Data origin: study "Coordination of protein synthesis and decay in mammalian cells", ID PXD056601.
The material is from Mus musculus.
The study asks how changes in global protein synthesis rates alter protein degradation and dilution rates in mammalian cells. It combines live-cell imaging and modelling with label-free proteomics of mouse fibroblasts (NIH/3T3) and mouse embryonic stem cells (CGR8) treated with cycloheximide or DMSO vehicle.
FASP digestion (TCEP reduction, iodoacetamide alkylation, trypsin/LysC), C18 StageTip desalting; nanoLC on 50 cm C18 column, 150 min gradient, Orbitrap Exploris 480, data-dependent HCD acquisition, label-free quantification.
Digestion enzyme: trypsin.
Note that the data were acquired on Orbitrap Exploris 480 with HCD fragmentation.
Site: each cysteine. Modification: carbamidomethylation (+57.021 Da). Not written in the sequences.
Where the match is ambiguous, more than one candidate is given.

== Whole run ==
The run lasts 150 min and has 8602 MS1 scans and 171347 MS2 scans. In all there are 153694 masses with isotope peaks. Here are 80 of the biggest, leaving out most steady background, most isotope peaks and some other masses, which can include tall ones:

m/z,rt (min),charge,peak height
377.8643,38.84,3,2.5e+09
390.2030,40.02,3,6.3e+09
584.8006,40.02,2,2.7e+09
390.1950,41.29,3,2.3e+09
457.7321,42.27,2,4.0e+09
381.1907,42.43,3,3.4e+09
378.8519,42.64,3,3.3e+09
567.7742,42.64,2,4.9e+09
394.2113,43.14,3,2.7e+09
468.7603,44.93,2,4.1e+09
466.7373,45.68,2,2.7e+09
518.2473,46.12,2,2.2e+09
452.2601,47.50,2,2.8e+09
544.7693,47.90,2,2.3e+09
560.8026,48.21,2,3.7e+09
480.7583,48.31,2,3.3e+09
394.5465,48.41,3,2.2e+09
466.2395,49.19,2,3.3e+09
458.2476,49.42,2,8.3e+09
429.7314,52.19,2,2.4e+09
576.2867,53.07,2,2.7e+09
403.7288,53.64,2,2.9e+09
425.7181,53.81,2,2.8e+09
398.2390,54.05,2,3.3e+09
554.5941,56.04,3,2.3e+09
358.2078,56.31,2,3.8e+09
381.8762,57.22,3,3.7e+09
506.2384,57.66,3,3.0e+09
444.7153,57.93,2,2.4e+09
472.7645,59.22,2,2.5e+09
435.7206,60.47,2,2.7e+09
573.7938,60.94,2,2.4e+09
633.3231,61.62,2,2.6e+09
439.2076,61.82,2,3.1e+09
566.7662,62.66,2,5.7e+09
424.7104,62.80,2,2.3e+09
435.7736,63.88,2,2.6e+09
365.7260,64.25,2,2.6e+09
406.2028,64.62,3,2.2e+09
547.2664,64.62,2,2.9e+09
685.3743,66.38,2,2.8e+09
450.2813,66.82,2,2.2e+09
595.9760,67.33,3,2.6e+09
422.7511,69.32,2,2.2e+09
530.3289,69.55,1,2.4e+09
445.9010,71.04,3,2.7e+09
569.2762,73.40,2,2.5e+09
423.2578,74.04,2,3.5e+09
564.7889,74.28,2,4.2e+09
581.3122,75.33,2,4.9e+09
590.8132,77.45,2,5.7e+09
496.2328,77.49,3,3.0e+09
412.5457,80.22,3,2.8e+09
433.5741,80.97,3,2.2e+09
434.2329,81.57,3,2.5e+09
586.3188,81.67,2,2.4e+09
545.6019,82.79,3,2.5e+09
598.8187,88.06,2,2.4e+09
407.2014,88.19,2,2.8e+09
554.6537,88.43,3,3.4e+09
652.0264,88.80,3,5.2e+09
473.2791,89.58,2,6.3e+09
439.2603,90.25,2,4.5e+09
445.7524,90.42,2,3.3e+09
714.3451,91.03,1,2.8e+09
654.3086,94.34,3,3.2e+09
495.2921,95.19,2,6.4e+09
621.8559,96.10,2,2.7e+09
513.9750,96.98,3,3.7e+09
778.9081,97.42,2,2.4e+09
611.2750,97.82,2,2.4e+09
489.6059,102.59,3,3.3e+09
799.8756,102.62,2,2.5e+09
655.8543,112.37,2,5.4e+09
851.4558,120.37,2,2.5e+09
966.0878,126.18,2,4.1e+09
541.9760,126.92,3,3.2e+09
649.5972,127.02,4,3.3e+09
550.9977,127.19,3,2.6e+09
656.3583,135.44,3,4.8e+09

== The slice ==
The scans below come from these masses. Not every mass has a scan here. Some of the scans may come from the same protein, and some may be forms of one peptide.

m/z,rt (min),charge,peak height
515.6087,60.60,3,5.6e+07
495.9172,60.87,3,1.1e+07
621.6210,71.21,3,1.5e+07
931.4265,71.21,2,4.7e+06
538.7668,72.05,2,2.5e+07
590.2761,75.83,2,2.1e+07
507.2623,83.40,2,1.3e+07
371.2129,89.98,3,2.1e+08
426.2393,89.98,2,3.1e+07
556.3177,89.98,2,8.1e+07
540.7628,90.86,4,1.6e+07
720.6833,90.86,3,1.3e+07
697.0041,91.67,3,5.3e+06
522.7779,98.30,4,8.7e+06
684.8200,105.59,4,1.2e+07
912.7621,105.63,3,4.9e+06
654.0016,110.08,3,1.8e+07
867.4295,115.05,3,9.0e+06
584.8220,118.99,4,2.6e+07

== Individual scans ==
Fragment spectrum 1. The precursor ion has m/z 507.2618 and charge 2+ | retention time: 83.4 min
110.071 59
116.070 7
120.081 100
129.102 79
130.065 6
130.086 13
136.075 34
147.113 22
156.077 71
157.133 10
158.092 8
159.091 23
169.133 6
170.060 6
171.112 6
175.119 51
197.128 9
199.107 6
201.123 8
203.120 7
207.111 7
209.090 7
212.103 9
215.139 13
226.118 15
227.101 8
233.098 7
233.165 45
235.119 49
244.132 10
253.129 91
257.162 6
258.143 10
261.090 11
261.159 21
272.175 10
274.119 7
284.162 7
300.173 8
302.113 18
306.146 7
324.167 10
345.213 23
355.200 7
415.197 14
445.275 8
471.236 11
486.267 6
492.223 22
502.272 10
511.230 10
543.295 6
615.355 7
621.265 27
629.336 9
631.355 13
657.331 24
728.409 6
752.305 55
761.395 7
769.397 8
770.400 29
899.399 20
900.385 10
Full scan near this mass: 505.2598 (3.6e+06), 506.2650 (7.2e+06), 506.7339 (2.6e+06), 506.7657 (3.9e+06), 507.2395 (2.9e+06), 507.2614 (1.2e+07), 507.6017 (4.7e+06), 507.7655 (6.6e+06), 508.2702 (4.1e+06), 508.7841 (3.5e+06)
Match: KDWLFAPH, probability 0.98
Source protein: 26S proteasome non-ATPase regulatory subunit 6 (Psmd6, Q99JI4)
Fragment assignments:
110.071  immonium H
120.081  immonium F
156.077  y(1)
159.091  immonium W
226.118  b(2)-18
227.101  b(2)-17
235.119  y(2)-18
244.132  b(2)
253.129  y(2)
324.167  y(3)
415.197  DWL internal
471.236  y(4)
543.295  b(4)
761.395  b(6)
770.400  y(6)

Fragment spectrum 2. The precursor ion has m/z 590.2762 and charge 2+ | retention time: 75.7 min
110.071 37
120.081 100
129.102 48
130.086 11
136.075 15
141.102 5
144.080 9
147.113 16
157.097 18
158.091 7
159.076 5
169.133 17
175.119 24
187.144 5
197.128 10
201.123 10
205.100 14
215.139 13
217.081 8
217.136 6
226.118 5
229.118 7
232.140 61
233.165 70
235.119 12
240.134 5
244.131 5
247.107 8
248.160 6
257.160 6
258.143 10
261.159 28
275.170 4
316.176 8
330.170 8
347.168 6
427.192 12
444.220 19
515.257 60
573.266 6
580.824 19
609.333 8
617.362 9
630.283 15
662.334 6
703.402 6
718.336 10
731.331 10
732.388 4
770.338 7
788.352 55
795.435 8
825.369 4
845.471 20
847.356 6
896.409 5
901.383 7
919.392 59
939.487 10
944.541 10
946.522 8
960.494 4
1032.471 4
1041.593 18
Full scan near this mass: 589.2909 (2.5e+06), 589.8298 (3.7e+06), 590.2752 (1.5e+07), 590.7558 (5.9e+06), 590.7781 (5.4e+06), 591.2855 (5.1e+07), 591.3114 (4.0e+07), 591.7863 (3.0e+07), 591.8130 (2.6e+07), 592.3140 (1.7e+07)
Match: FLMGTDAPDGR, probability 0.99
Source protein: Inactive C-alpha-formylglycine-generating enzyme 2 (Sumf2, Q8BPG6)
Fragment assignments:
120.081  immonium F
158.091  y(1)-17
159.076  GT internal
175.119  y(1)
217.081  TD internal
232.140  y(2)
233.165  a(2)
261.159  b(2)
347.168  y(3)
427.192  y(4)-17
444.220  y(4)
515.257  y(5)
630.283  y(6)
731.331  y(7)
770.338  y(8)-18
788.352  y(8)
901.383  y(9)-18
919.392  y(9)
1032.471  y(10)
Likely also present: HPVLDESLIR/2 at m/z 589.83, with b(2) 235.119, y(5) 617.362, y(6) 732.388, y(7) 845.471, y(8) 944.541, y(9) 1041.593

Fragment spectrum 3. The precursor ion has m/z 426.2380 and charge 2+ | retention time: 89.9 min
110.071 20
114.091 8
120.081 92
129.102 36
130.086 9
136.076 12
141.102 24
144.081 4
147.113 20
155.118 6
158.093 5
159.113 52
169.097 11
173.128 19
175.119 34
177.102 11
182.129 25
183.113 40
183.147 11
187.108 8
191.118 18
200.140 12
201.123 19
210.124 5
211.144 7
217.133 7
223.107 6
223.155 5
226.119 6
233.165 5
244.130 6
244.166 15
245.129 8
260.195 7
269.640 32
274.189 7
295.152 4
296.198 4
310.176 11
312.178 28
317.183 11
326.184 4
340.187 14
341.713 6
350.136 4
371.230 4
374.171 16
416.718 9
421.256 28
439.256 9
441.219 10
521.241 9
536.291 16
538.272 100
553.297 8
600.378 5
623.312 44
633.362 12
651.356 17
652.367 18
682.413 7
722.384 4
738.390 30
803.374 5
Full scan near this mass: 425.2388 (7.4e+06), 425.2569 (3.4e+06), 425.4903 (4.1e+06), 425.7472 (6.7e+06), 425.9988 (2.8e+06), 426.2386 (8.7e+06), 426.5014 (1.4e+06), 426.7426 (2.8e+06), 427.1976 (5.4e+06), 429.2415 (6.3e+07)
Match: LSLPEHR, probability 0.99
Source protein: 26S proteasome non-ATPase regulatory subunit 6 (Psmd6, Q99JI4)
Fragment assignments:
110.071  immonium H
158.093  y(1)-17
173.128  a(2)
175.119  y(1)
183.113  b(2)-18
201.123  b(2)
269.640  y(4)^2
295.152  y(2)-17
296.198  b(3)-18
312.178  y(2)
326.184  y(5)^2
340.187  LPE internal
441.219  y(3)
521.241  y(4)-17
538.272  y(4)
651.356  y(5)
738.390  y(6)

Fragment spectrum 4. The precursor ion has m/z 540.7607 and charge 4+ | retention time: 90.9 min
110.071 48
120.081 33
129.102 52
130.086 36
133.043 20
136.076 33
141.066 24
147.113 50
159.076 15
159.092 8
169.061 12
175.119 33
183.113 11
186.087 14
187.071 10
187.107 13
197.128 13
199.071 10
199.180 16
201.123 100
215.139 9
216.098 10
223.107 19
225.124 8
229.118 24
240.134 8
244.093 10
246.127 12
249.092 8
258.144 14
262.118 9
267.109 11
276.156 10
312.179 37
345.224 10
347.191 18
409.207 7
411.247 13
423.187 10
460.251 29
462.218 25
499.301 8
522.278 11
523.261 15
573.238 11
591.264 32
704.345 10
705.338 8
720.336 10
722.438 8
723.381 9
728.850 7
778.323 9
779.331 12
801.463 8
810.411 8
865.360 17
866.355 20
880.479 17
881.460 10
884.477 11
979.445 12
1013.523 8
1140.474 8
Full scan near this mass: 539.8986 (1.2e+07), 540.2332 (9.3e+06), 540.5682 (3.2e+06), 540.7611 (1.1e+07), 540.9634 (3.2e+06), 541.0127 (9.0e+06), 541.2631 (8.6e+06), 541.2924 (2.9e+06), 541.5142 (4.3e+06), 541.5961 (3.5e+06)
Match: ANEEELKRLDEELEDAEK, probability 0.90
Source protein: 26S proteasome non-ATPase regulatory subunit 6 (Psmd6, Q99JI4)
Fragment assignments:
129.102  y(1)-18
130.086  y(1)-17
147.113  y(1)
169.061  b(2)-17
186.087  b(2)
258.144  y(2)-18
276.156  y(2)
347.191  y(3)
462.218  y(4)
591.264  y(5)
704.345  y(6)
720.336  b(12)-17^2
728.850  b(12)^2

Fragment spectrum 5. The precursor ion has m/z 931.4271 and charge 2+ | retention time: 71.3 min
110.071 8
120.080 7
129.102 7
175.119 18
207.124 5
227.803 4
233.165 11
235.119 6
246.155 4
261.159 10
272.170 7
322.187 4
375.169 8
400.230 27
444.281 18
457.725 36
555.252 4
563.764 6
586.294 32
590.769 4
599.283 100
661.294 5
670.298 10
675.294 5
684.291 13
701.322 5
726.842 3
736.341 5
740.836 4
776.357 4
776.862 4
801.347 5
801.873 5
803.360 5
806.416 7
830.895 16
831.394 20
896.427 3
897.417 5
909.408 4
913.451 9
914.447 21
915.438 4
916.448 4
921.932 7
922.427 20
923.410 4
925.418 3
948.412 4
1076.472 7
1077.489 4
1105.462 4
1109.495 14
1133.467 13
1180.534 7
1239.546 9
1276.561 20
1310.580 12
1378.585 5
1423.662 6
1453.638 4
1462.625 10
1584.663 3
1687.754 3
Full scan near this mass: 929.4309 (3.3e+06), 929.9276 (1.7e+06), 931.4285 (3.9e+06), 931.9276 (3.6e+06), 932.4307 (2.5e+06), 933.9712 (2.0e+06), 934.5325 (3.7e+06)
Against scan 2, the neutral mass is about 682.30 Da heavier. The peaks in common include scan 2's b(2) and y(1). Moved by the same mass: scan 2's y(2) to 914.447 (y(9) here).
Match: FLMGTDAPDGRDGEGPAR, probability 0.99
Source protein: Inactive C-alpha-formylglycine-generating enzyme 2 (Sumf2, Q8BPG6)
Fragment assignments:
120.080  immonium F
175.119  y(1)
233.165  a(2)
246.155  y(2)
261.159  b(2)
400.230  y(4)
457.725  y(9)^2
555.252  y(11)-17^2
563.764  y(11)^2
586.294  y(6)
590.769  y(12)-17^2
599.283  y(12)^2
684.291  y(7)-17
701.322  y(7)
801.347  y(16)^2
896.427  y(9)-18
897.417  y(9)-17
914.447  y(9)
922.427  precursor-18^2
948.412  b(9)
1109.495  y(11)-17
1180.534  y(12)-17
1276.561  b(12)
1453.638  y(15)-17
1462.625  b(14)
1584.663  y(16)-17

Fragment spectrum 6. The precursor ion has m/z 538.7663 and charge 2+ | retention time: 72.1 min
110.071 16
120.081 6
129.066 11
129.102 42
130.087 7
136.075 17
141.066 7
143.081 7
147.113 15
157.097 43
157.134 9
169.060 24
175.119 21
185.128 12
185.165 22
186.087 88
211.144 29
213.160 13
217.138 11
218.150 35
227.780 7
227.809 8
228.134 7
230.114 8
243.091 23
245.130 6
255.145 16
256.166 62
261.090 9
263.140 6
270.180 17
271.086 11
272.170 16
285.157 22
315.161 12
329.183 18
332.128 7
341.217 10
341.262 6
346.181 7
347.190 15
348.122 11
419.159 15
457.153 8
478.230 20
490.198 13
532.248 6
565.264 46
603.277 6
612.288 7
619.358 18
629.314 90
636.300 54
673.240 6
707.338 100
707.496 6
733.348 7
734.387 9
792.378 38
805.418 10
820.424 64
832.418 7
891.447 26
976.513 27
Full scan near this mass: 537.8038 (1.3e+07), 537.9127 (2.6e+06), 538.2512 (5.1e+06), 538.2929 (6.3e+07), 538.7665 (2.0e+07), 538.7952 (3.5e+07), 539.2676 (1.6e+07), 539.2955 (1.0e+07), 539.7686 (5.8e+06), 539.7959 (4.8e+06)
Match: GQVYPWGNR, probability 0.99
Source protein: Inactive C-alpha-formylglycine-generating enzyme 2 (Sumf2, Q8BPG6)
Fragment assignments:
136.075  immonium Y
169.060  b(2)-17
175.119  y(1)
186.087  b(2)
285.157  b(3)
315.161  y(5)^2
346.181  y(3)
612.288  y(5)-17
629.314  y(5)
792.378  y(6)
891.447  y(7)
Likely also present: VGVLAASMEAK/2 at m/z 538.29, with y(1) 147.113, b(2) 157.097, y(2) 218.150, b(3) 256.166, y(3) 347.190, y(4) 478.230, y(5) 565.264, y(6) 636.300, y(7) 707.338, y(8) 820.424, y(10) 976.513

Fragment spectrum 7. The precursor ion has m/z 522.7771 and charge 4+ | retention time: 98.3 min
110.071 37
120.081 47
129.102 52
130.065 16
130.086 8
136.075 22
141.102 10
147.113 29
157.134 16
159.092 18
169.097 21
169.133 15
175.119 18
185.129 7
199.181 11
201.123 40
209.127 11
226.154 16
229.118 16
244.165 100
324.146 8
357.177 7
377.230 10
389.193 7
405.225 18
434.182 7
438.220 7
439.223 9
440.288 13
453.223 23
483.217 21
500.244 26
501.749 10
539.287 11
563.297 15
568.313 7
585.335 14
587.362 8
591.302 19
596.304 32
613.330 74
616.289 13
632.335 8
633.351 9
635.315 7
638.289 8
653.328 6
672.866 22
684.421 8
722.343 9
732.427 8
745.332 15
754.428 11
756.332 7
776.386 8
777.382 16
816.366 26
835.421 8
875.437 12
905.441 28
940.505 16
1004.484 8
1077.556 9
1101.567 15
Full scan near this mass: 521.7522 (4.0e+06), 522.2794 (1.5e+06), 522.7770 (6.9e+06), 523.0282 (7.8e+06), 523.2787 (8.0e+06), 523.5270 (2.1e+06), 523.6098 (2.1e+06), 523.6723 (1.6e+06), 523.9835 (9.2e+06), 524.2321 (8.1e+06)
Match: KQENLMPAVHWWQPVPK, probability 0.99
Source protein: Inactive C-alpha-formylglycine-generating enzyme 2 (Sumf2, Q8BPG6)
Fragment assignments:
110.071  immonium H
120.081  b(2)-18^2
129.102  y(1)-18
130.086  y(1)-17
141.102  PA-28 internal
147.113  y(1)
159.092  immonium W
169.097  PA internal
226.154  y(2)-18
244.165  y(2)
324.146  HW internal
357.177  ENL internal
405.225  PAVH internal
440.288  y(4)
483.217  b(4)-17
500.244  b(4)
539.287  y(8)^2
585.335  a(5)
591.302  PAVHW internal
596.304  b(5)-17
613.330  b(5)
672.866  y(11)^2
754.428  y(6)
777.382  PAVHWW internal
940.505  y(7)
1077.556  y(8)
Likely also present: SDHLTVVNAFEGWEEAKR/4 at m/z 522.76, with y(1) 175.119, y(5) 632.335, b(6) 653.328, y(7) 875.437, y(8) 1004.484

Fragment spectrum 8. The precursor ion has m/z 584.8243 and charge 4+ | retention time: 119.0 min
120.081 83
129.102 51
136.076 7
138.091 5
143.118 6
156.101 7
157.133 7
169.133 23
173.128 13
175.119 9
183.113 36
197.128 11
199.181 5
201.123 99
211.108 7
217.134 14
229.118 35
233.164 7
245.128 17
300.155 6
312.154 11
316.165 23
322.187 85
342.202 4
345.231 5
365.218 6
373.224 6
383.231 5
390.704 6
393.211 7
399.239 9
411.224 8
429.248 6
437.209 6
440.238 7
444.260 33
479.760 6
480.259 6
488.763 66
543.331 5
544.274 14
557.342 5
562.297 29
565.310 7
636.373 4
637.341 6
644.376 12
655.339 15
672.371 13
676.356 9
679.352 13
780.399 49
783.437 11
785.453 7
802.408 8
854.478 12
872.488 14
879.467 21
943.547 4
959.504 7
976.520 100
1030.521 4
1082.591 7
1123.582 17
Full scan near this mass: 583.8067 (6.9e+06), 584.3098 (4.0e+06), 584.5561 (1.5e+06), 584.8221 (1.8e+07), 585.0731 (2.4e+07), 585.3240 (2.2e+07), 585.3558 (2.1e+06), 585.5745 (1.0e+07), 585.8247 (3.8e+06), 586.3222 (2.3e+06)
Match: EVTVKPFAIDIFPVTNKDFR, probability 0.90
Source protein: Inactive C-alpha-formylglycine-generating enzyme 2 (Sumf2, Q8BPG6)
Fragment assignments:
120.081  immonium F
169.133  PV-28 internal
175.119  y(1)
197.128  PV internal
201.123  a(2)
211.108  b(2)-18
217.134  PF-28 internal
229.118  b(2)
245.128  PF internal
300.155  AID internal
312.154  b(3)-18
316.165  PFA internal
322.187  y(2)
342.202  IDI internal
373.224  KPF internal
390.704  y(6)^2
411.224  b(4)-18
429.248  PFAI internal
437.209  y(3)
440.238  y(7)^2
444.260  KPFA internal
479.760  y(8)-18^2
480.259  y(8)-18^2 13C
488.763  y(8)^2
544.274  PFAID internal
562.297  y(9)^2
565.310  y(4)
636.373  b(6)-18
655.339  PVTNKD internal
672.371  b(18)^3
676.356  y(11)^2
679.352  y(5)
780.399  y(6)
783.437  b(7)-18
854.478  b(8)-18
872.488  b(8)
879.467  y(7)
959.504  y(8)-17
976.520  y(8)
1082.591  b(10)-18
1123.582  y(9)

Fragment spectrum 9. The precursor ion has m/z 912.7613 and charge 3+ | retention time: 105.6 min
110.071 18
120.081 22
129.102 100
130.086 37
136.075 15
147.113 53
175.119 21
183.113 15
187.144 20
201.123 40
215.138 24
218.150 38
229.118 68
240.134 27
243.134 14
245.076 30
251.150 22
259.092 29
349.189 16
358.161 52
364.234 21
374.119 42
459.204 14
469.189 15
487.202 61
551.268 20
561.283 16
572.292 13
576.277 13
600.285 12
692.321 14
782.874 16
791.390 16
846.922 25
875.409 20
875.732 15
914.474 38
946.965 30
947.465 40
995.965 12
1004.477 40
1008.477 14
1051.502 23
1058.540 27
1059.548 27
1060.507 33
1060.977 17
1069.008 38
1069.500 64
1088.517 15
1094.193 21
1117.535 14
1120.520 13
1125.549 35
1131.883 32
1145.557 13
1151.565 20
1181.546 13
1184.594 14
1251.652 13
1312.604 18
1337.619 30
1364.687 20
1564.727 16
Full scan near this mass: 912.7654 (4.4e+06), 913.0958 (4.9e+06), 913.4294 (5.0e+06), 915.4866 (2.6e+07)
Match: LDEELEDAEKNLGESEIRDAMMAK, probability 0.99
Source protein: 26S proteasome non-ATPase regulatory subunit 6 (Psmd6, Q99JI4)
Fragment assignments:
129.102  y(1)-18
130.086  y(1)-17
147.113  y(1)
201.123  a(2)
215.138  EL-28 internal
218.150  y(2)
229.118  b(2)
243.134  EL internal
245.076  DE internal
259.092  EE internal
349.189  y(3)
358.161  b(3)
374.119  DEE internal
469.189  b(4)-18
487.202  b(4)
551.268  y(5)
572.292  a(5)
576.277  y(10)^2
600.285  b(5)
782.874  y(14)^2
846.922  y(15)^2
946.965  y(17)^2
947.465  y(17)^2 13C
995.965  y(18)-17^2
1004.477  y(18)^2
1069.008  y(19)^2
1069.500  y(19)^2 13C
1120.520  b(20)-17^2
1125.549  y(20)^2
1151.565  y(10)
1181.546  y(21)-17^2
1337.619  y(12)
1564.727  y(14)

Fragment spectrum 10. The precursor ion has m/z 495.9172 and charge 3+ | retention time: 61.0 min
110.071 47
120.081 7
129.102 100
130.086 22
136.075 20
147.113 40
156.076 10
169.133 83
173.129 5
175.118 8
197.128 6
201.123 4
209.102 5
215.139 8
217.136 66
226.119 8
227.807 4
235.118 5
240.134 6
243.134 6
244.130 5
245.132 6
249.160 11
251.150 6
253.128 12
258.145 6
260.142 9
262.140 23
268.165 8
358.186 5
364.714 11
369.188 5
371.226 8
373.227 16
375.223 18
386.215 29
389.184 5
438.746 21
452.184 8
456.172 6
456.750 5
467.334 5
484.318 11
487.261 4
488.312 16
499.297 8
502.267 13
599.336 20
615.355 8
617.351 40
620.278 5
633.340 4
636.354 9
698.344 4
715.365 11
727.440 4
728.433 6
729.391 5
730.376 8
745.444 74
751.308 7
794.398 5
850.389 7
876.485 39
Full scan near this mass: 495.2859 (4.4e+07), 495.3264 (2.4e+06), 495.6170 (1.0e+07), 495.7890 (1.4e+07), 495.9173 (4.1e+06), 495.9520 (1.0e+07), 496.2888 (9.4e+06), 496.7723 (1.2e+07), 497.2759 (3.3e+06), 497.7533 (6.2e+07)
Match: HAQDPAMVHLPGGR, probability 0.90
Source protein: Inactive C-alpha-formylglycine-generating enzyme 2 (Sumf2, Q8BPG6)
Fragment assignments:
110.071  immonium H
175.118  y(1)
209.102  b(2)
369.188  y(4)-17
386.215  y(4)
452.184  b(4)
499.297  y(5)
620.278  b(6)
636.354  y(6)
751.308  b(7)
850.389  b(8)

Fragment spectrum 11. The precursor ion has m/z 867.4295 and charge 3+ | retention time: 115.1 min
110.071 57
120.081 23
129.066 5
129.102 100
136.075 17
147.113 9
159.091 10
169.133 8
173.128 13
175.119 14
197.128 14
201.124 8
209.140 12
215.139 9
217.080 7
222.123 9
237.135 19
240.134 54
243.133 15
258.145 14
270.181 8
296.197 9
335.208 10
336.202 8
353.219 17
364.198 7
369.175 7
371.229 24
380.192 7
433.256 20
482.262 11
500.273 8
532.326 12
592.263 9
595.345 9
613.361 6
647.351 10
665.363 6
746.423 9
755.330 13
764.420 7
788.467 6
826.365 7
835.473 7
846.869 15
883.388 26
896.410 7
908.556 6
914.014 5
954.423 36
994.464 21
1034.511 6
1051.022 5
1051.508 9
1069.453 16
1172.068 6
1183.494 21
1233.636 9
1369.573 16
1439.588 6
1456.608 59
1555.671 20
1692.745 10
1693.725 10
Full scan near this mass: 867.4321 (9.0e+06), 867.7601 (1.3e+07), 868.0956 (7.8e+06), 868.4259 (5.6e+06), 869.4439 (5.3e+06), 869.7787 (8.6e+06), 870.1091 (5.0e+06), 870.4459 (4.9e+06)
Match: EKLELPVVHVSWNDAGAYCAWR, probability 0.99
Source protein: Inactive C-alpha-formylglycine-generating enzyme 2 (Sumf2, Q8BPG6)
Fragment assignments:
110.071  immonium H
129.066  AG internal
136.075  immonium Y
159.091  immonium W
169.133  PV-28 internal
175.119  y(1)
197.128  PV internal
209.140  VH-28 internal
215.139  LE-28 internal
237.135  VH internal
240.134  b(2)-18
243.133  LE internal
258.145  b(2)
296.197  PVV internal
336.202  VVH internal
353.219  b(3)-18
371.229  b(3)
433.256  PVVH internal
482.262  b(4)-18
500.273  b(4)
532.326  PVVHV internal
592.263  y(4)
595.345  b(5)-18
613.361  b(5)
755.330  y(5)
826.365  y(6)
846.869  y(14)^2
883.388  y(7)
896.410  y(15)^2
908.556  b(8)
954.423  y(8)
994.464  y(17)^2
1069.453  y(9)
1172.068  y(20)^2
1183.494  y(10)
1369.573  y(11)
1439.588  y(12)-17
1456.608  y(12)
1555.671  y(13)
1692.745  y(14)

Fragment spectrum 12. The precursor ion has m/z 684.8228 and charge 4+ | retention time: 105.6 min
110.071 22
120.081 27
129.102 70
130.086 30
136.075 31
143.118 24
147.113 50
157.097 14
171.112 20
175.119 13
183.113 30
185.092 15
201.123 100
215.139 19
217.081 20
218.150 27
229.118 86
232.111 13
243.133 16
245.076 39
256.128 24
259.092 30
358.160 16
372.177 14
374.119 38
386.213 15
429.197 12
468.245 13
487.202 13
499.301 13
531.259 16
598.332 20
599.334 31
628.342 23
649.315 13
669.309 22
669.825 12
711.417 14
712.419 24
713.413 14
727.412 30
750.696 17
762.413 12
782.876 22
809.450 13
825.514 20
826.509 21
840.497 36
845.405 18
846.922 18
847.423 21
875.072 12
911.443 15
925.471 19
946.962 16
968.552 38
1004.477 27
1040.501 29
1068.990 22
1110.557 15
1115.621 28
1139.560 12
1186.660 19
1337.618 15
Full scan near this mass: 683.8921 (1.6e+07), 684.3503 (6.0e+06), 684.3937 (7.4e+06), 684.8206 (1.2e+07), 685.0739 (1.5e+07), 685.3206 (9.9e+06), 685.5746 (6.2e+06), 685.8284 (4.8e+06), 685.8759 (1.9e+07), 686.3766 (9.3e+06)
Same neutral mass as scan 9, in a different charge state and at about the same time. Shared peaks include that scan's y(1), y(2), y(12), y(14)^2, y(15)^2, y(17)^2, y(18)^2 and y(19)^2.
Match: LDEELEDAEKNLGESEIRDAMMAK, probability 0.99
Source protein: 26S proteasome non-ATPase regulatory subunit 6 (Psmd6, Q99JI4)
Fragment assignments:
129.102  y(1)-18
130.086  y(1)-17
147.113  y(1)
201.123  a(2)
218.150  y(2)
229.118  b(2)
358.160  b(3)
372.177  EEL internal
374.119  DEE internal
429.197  LEDA internal
468.245  y(8)^2
487.202  b(4)
669.309  y(12)^2
750.696  y(20)^3
782.876  y(14)^2
846.922  y(15)^2
847.423  y(15)^2 13C
875.072  y(23)^3
911.443  y(16)^2
946.962  y(17)^2
1004.477  y(18)^2
1068.990  y(19)^2
1337.618  y(12)

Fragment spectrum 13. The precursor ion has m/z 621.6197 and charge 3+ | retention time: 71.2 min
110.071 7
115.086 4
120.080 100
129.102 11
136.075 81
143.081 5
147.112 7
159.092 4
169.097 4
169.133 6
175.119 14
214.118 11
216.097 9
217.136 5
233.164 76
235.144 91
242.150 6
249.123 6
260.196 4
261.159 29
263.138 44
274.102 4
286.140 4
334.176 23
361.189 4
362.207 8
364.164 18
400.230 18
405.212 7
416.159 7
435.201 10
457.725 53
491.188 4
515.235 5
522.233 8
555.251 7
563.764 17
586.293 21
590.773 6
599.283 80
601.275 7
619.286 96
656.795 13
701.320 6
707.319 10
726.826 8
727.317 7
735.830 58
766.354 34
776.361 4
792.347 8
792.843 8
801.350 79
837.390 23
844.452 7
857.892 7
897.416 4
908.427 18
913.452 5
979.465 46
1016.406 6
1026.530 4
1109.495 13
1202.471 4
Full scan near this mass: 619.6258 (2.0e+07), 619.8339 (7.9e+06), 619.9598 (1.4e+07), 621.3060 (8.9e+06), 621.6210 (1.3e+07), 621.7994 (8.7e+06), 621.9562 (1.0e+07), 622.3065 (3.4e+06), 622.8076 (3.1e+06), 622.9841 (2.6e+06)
Match: FLMGTDAPDGRDGEGPAR with an M+1 precursor, probability 0.99
Source protein: Inactive C-alpha-formylglycine-generating enzyme 2 (Sumf2, Q8BPG6)
Fragment assignments:
120.080  immonium F
169.097  AP internal
175.119  y(1)
233.164  a(2)
261.159  b(2)
274.102  GTD internal
400.230  y(4)
457.725  y(9)^2
515.235  y(10)^2
555.251  y(11)-17^2
563.764  y(11)^2
586.293  y(6)
590.773  y(12)-17^2
599.283  y(12)^2
656.795  y(13)^2
701.320  y(7)
707.319  y(14)^2
726.826  y(15)-18^2
727.317  y(15)-17^2
735.830  y(15)^2
792.347  y(16)-18^2
792.843  y(16)-17^2
801.350  y(16)^2
857.892  y(17)^2
897.416  y(9)-17
1109.495  y(11)-17

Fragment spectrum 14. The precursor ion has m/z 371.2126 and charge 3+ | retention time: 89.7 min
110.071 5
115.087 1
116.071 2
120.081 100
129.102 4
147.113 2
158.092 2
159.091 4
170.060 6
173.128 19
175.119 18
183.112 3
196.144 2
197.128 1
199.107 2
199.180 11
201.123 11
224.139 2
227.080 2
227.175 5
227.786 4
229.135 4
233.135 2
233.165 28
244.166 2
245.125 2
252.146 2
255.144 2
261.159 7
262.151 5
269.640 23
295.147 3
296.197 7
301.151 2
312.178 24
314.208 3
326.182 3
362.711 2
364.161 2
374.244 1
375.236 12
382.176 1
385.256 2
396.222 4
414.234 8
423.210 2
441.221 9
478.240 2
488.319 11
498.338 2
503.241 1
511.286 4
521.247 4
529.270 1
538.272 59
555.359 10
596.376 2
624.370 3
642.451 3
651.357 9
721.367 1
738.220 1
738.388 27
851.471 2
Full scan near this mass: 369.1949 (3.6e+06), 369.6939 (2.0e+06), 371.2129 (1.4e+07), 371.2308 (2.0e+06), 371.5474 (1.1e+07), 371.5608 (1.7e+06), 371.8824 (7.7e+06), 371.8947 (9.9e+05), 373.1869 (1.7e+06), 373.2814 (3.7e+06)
Against scan 3, the neutral mass is about 260.15 Da heavier. The two peak together, so the shorter may have broken off the longer in the ion source. Recurring here: that scan's y(1), y(2), y(3), y(4), y(4)^2, y(5), y(5)^2 and y(6).
Match: FLLSLPEHR, probability 0.99
Source protein: 26S proteasome non-ATPase regulatory subunit 6 (Psmd6, Q99JI4)
Fragment assignments:
110.071  immonium H
120.081  immonium F
158.092  y(1)-17
173.128  LS-28 internal
175.119  y(1)
183.112  LS-18 internal
199.180  LL-28 internal
201.123  LS internal
227.175  LL internal
233.165  a(2)
261.159  b(2)
269.640  y(4)^2
295.147  y(2)-17
296.197  LLS-18 internal
312.178  y(2)
314.208  LLS internal
326.182  y(5)^2
364.161  PEH internal
374.244  b(3)
423.210  y(3)-18
441.221  y(3)
521.247  y(4)-17
538.272  y(4)
651.357  y(5)
721.367  y(6)-17
738.388  y(6)
851.471  y(7)

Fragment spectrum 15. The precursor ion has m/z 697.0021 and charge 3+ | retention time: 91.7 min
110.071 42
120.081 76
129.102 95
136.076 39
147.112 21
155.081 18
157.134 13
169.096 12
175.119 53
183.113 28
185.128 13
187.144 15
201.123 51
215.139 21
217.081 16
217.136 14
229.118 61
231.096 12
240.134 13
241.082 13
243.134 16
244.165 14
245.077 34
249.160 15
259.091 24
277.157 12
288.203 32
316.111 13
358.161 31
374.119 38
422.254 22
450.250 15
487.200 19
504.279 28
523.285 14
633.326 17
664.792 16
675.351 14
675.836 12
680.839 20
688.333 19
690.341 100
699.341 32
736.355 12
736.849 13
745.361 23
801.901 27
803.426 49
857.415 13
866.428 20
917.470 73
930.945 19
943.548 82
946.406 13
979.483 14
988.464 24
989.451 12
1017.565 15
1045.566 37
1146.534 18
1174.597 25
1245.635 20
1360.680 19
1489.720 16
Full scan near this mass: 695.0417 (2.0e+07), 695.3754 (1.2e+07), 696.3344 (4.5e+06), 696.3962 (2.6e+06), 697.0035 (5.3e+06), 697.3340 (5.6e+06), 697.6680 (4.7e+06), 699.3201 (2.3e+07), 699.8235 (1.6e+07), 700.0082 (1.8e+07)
Compared with scan 9, the neutral mass is about 647.28 Da lighter. Shared peaks include scan 9's b(2), b(3) and b(4). Shifted by that mass, divided by the ion's charge: that scan's y(10) to 504.279 (y(4) here), y(12) to 690.341 (y(6) here), y(14) to 917.470 (y(8) here), y(15)^2 to 523.285 (y(9)^2 here), y(18)^2 to 680.839 (y(12)^2 here).
Match: LDEELEDAEKNLGESEIR, probability 0.99
Source protein: 26S proteasome non-ATPase regulatory subunit 6 (Psmd6, Q99JI4)
Fragment assignments:
175.119  y(1)
201.123  a(2)
215.139  EL-28 internal
217.081  ES internal
229.118  b(2)
231.096  EE-28 internal
241.082  EE-18 internal
243.134  EL internal
245.077  DE internal
259.091  EE internal
288.203  y(2)
316.111  EDA internal
358.161  b(3)
374.119  DEE internal
487.200  b(4)
504.279  y(4)
523.285  y(9)^2
633.326  y(5)
680.839  y(12)^2
690.341  y(6)
736.355  y(13)-18^2
736.849  y(13)-17^2
745.361  y(13)^2
801.901  y(14)^2
803.426  y(7)
857.415  y(15)-18^2
866.428  y(15)^2
917.470  y(8)
930.945  y(16)^2
988.464  y(17)^2
1045.566  y(9)
1174.597  y(10)
1245.635  y(11)
1360.680  y(12)
1489.720  y(13)

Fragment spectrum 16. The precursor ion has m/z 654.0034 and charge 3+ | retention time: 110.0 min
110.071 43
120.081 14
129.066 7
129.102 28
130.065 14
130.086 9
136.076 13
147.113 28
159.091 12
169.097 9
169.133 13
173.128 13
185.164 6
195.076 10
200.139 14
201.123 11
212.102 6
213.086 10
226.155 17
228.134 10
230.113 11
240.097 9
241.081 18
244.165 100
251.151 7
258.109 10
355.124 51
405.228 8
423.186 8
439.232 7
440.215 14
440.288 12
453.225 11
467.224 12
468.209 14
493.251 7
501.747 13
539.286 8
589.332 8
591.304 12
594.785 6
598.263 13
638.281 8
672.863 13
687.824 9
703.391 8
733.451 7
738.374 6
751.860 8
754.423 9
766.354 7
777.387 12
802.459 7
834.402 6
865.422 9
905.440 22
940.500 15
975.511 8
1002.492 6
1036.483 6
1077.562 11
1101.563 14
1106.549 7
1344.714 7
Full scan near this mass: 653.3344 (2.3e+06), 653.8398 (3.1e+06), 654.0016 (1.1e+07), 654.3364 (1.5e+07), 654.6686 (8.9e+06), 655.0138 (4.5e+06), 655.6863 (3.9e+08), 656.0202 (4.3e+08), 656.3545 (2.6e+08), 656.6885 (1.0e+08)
Compared with scan 7, this peptide measures about 128.09 Da lighter. The peaks in common include scan 7's y(1), y(2), y(4), y(6), y(7), y(8), y(8)^2 and y(11)^2.
Match: QENLMPAVHWWQPVPK, probability 0.99
Source protein: Inactive C-alpha-formylglycine-generating enzyme 2 (Sumf2, Q8BPG6)
Fragment assignments:
110.071  immonium H
129.102  y(1)-18
130.086  y(1)-17
147.113  y(1)
159.091  immonium W
169.097  PA internal
200.139  NL-28 internal
226.155  y(2)-18
228.134  NL internal
230.113  a(2)
240.097  b(2)-18
241.081  b(2)-17
244.165  y(2)
258.109  b(2)
355.124  b(3)-17
440.288  y(4)
467.224  b(4)-18
468.209  b(4)-17
501.747  b(9)-18^2
539.286  y(8)^2
591.304  PAVHW internal
594.785  b(10)-18^2
598.263  b(5)-18
638.281  HWWQ internal
672.863  y(11)^2
687.824  b(11)-18^2
738.374  y(12)^2
751.860  b(12)-18^2
754.423  y(6)
766.354  b(7)-18
777.387  PAVHWW internal
865.422  b(8)-18
940.500  y(7)
1002.492  b(9)-18
1077.562  y(8)
1344.714  y(11)

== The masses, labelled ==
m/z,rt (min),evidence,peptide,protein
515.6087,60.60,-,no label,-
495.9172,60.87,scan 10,HAQDPAMVHLPGGR,Sumf2
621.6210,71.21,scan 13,FLMGTDAPDGRDGEGPAR with an M+1 precursor,Sumf2
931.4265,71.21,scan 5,FLMGTDAPDGRDGEGPAR,Sumf2
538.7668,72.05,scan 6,GQVYPWGNR,Sumf2
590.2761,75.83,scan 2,FLMGTDAPDGR,Sumf2
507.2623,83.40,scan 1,KDWLFAPH,Psmd6
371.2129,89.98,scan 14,FLLSLPEHR,Psmd6
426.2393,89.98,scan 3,LSLPEHR,Psmd6
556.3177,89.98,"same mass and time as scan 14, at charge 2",FLLSLPEHR,Psmd6
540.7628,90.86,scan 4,ANEEELKRLDEELEDAEK,Psmd6
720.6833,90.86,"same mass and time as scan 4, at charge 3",ANEEELKRLDEELEDAEK,Psmd6
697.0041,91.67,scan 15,LDEELEDAEKNLGESEIR,Psmd6
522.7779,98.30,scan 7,KQENLMPAVHWWQPVPK,Sumf2
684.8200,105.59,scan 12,LDEELEDAEKNLGESEIRDAMMAK,Psmd6
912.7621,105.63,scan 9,LDEELEDAEKNLGESEIRDAMMAK,Psmd6
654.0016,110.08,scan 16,QENLMPAVHWWQPVPK,Sumf2
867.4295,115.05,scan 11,EKLELPVVHVSWNDAGAYCAWR,Sumf2
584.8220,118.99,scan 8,EVTVKPFAIDIFPVTNKDFR,Sumf2

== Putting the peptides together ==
- Scans 1, 3, 4, 9, 12, 14 and 15: 6 peptides of 26S proteasome non-ATPase regulatory subunit 6 (Psmd6, Q99JI4). These scans cover residues 24-32, 76-107 and 284-291 of its 389 residues.
- Scans 2, 5, 6, 7, 8, 10, 11, 13 and 16: 8 peptides of Inactive C-alpha-formylglycine-generating enzyme 2 (Sumf2, Q8BPG6). These scans cover residues 32-83, 114-130, 145-166 and 186-194 of its 308 residues.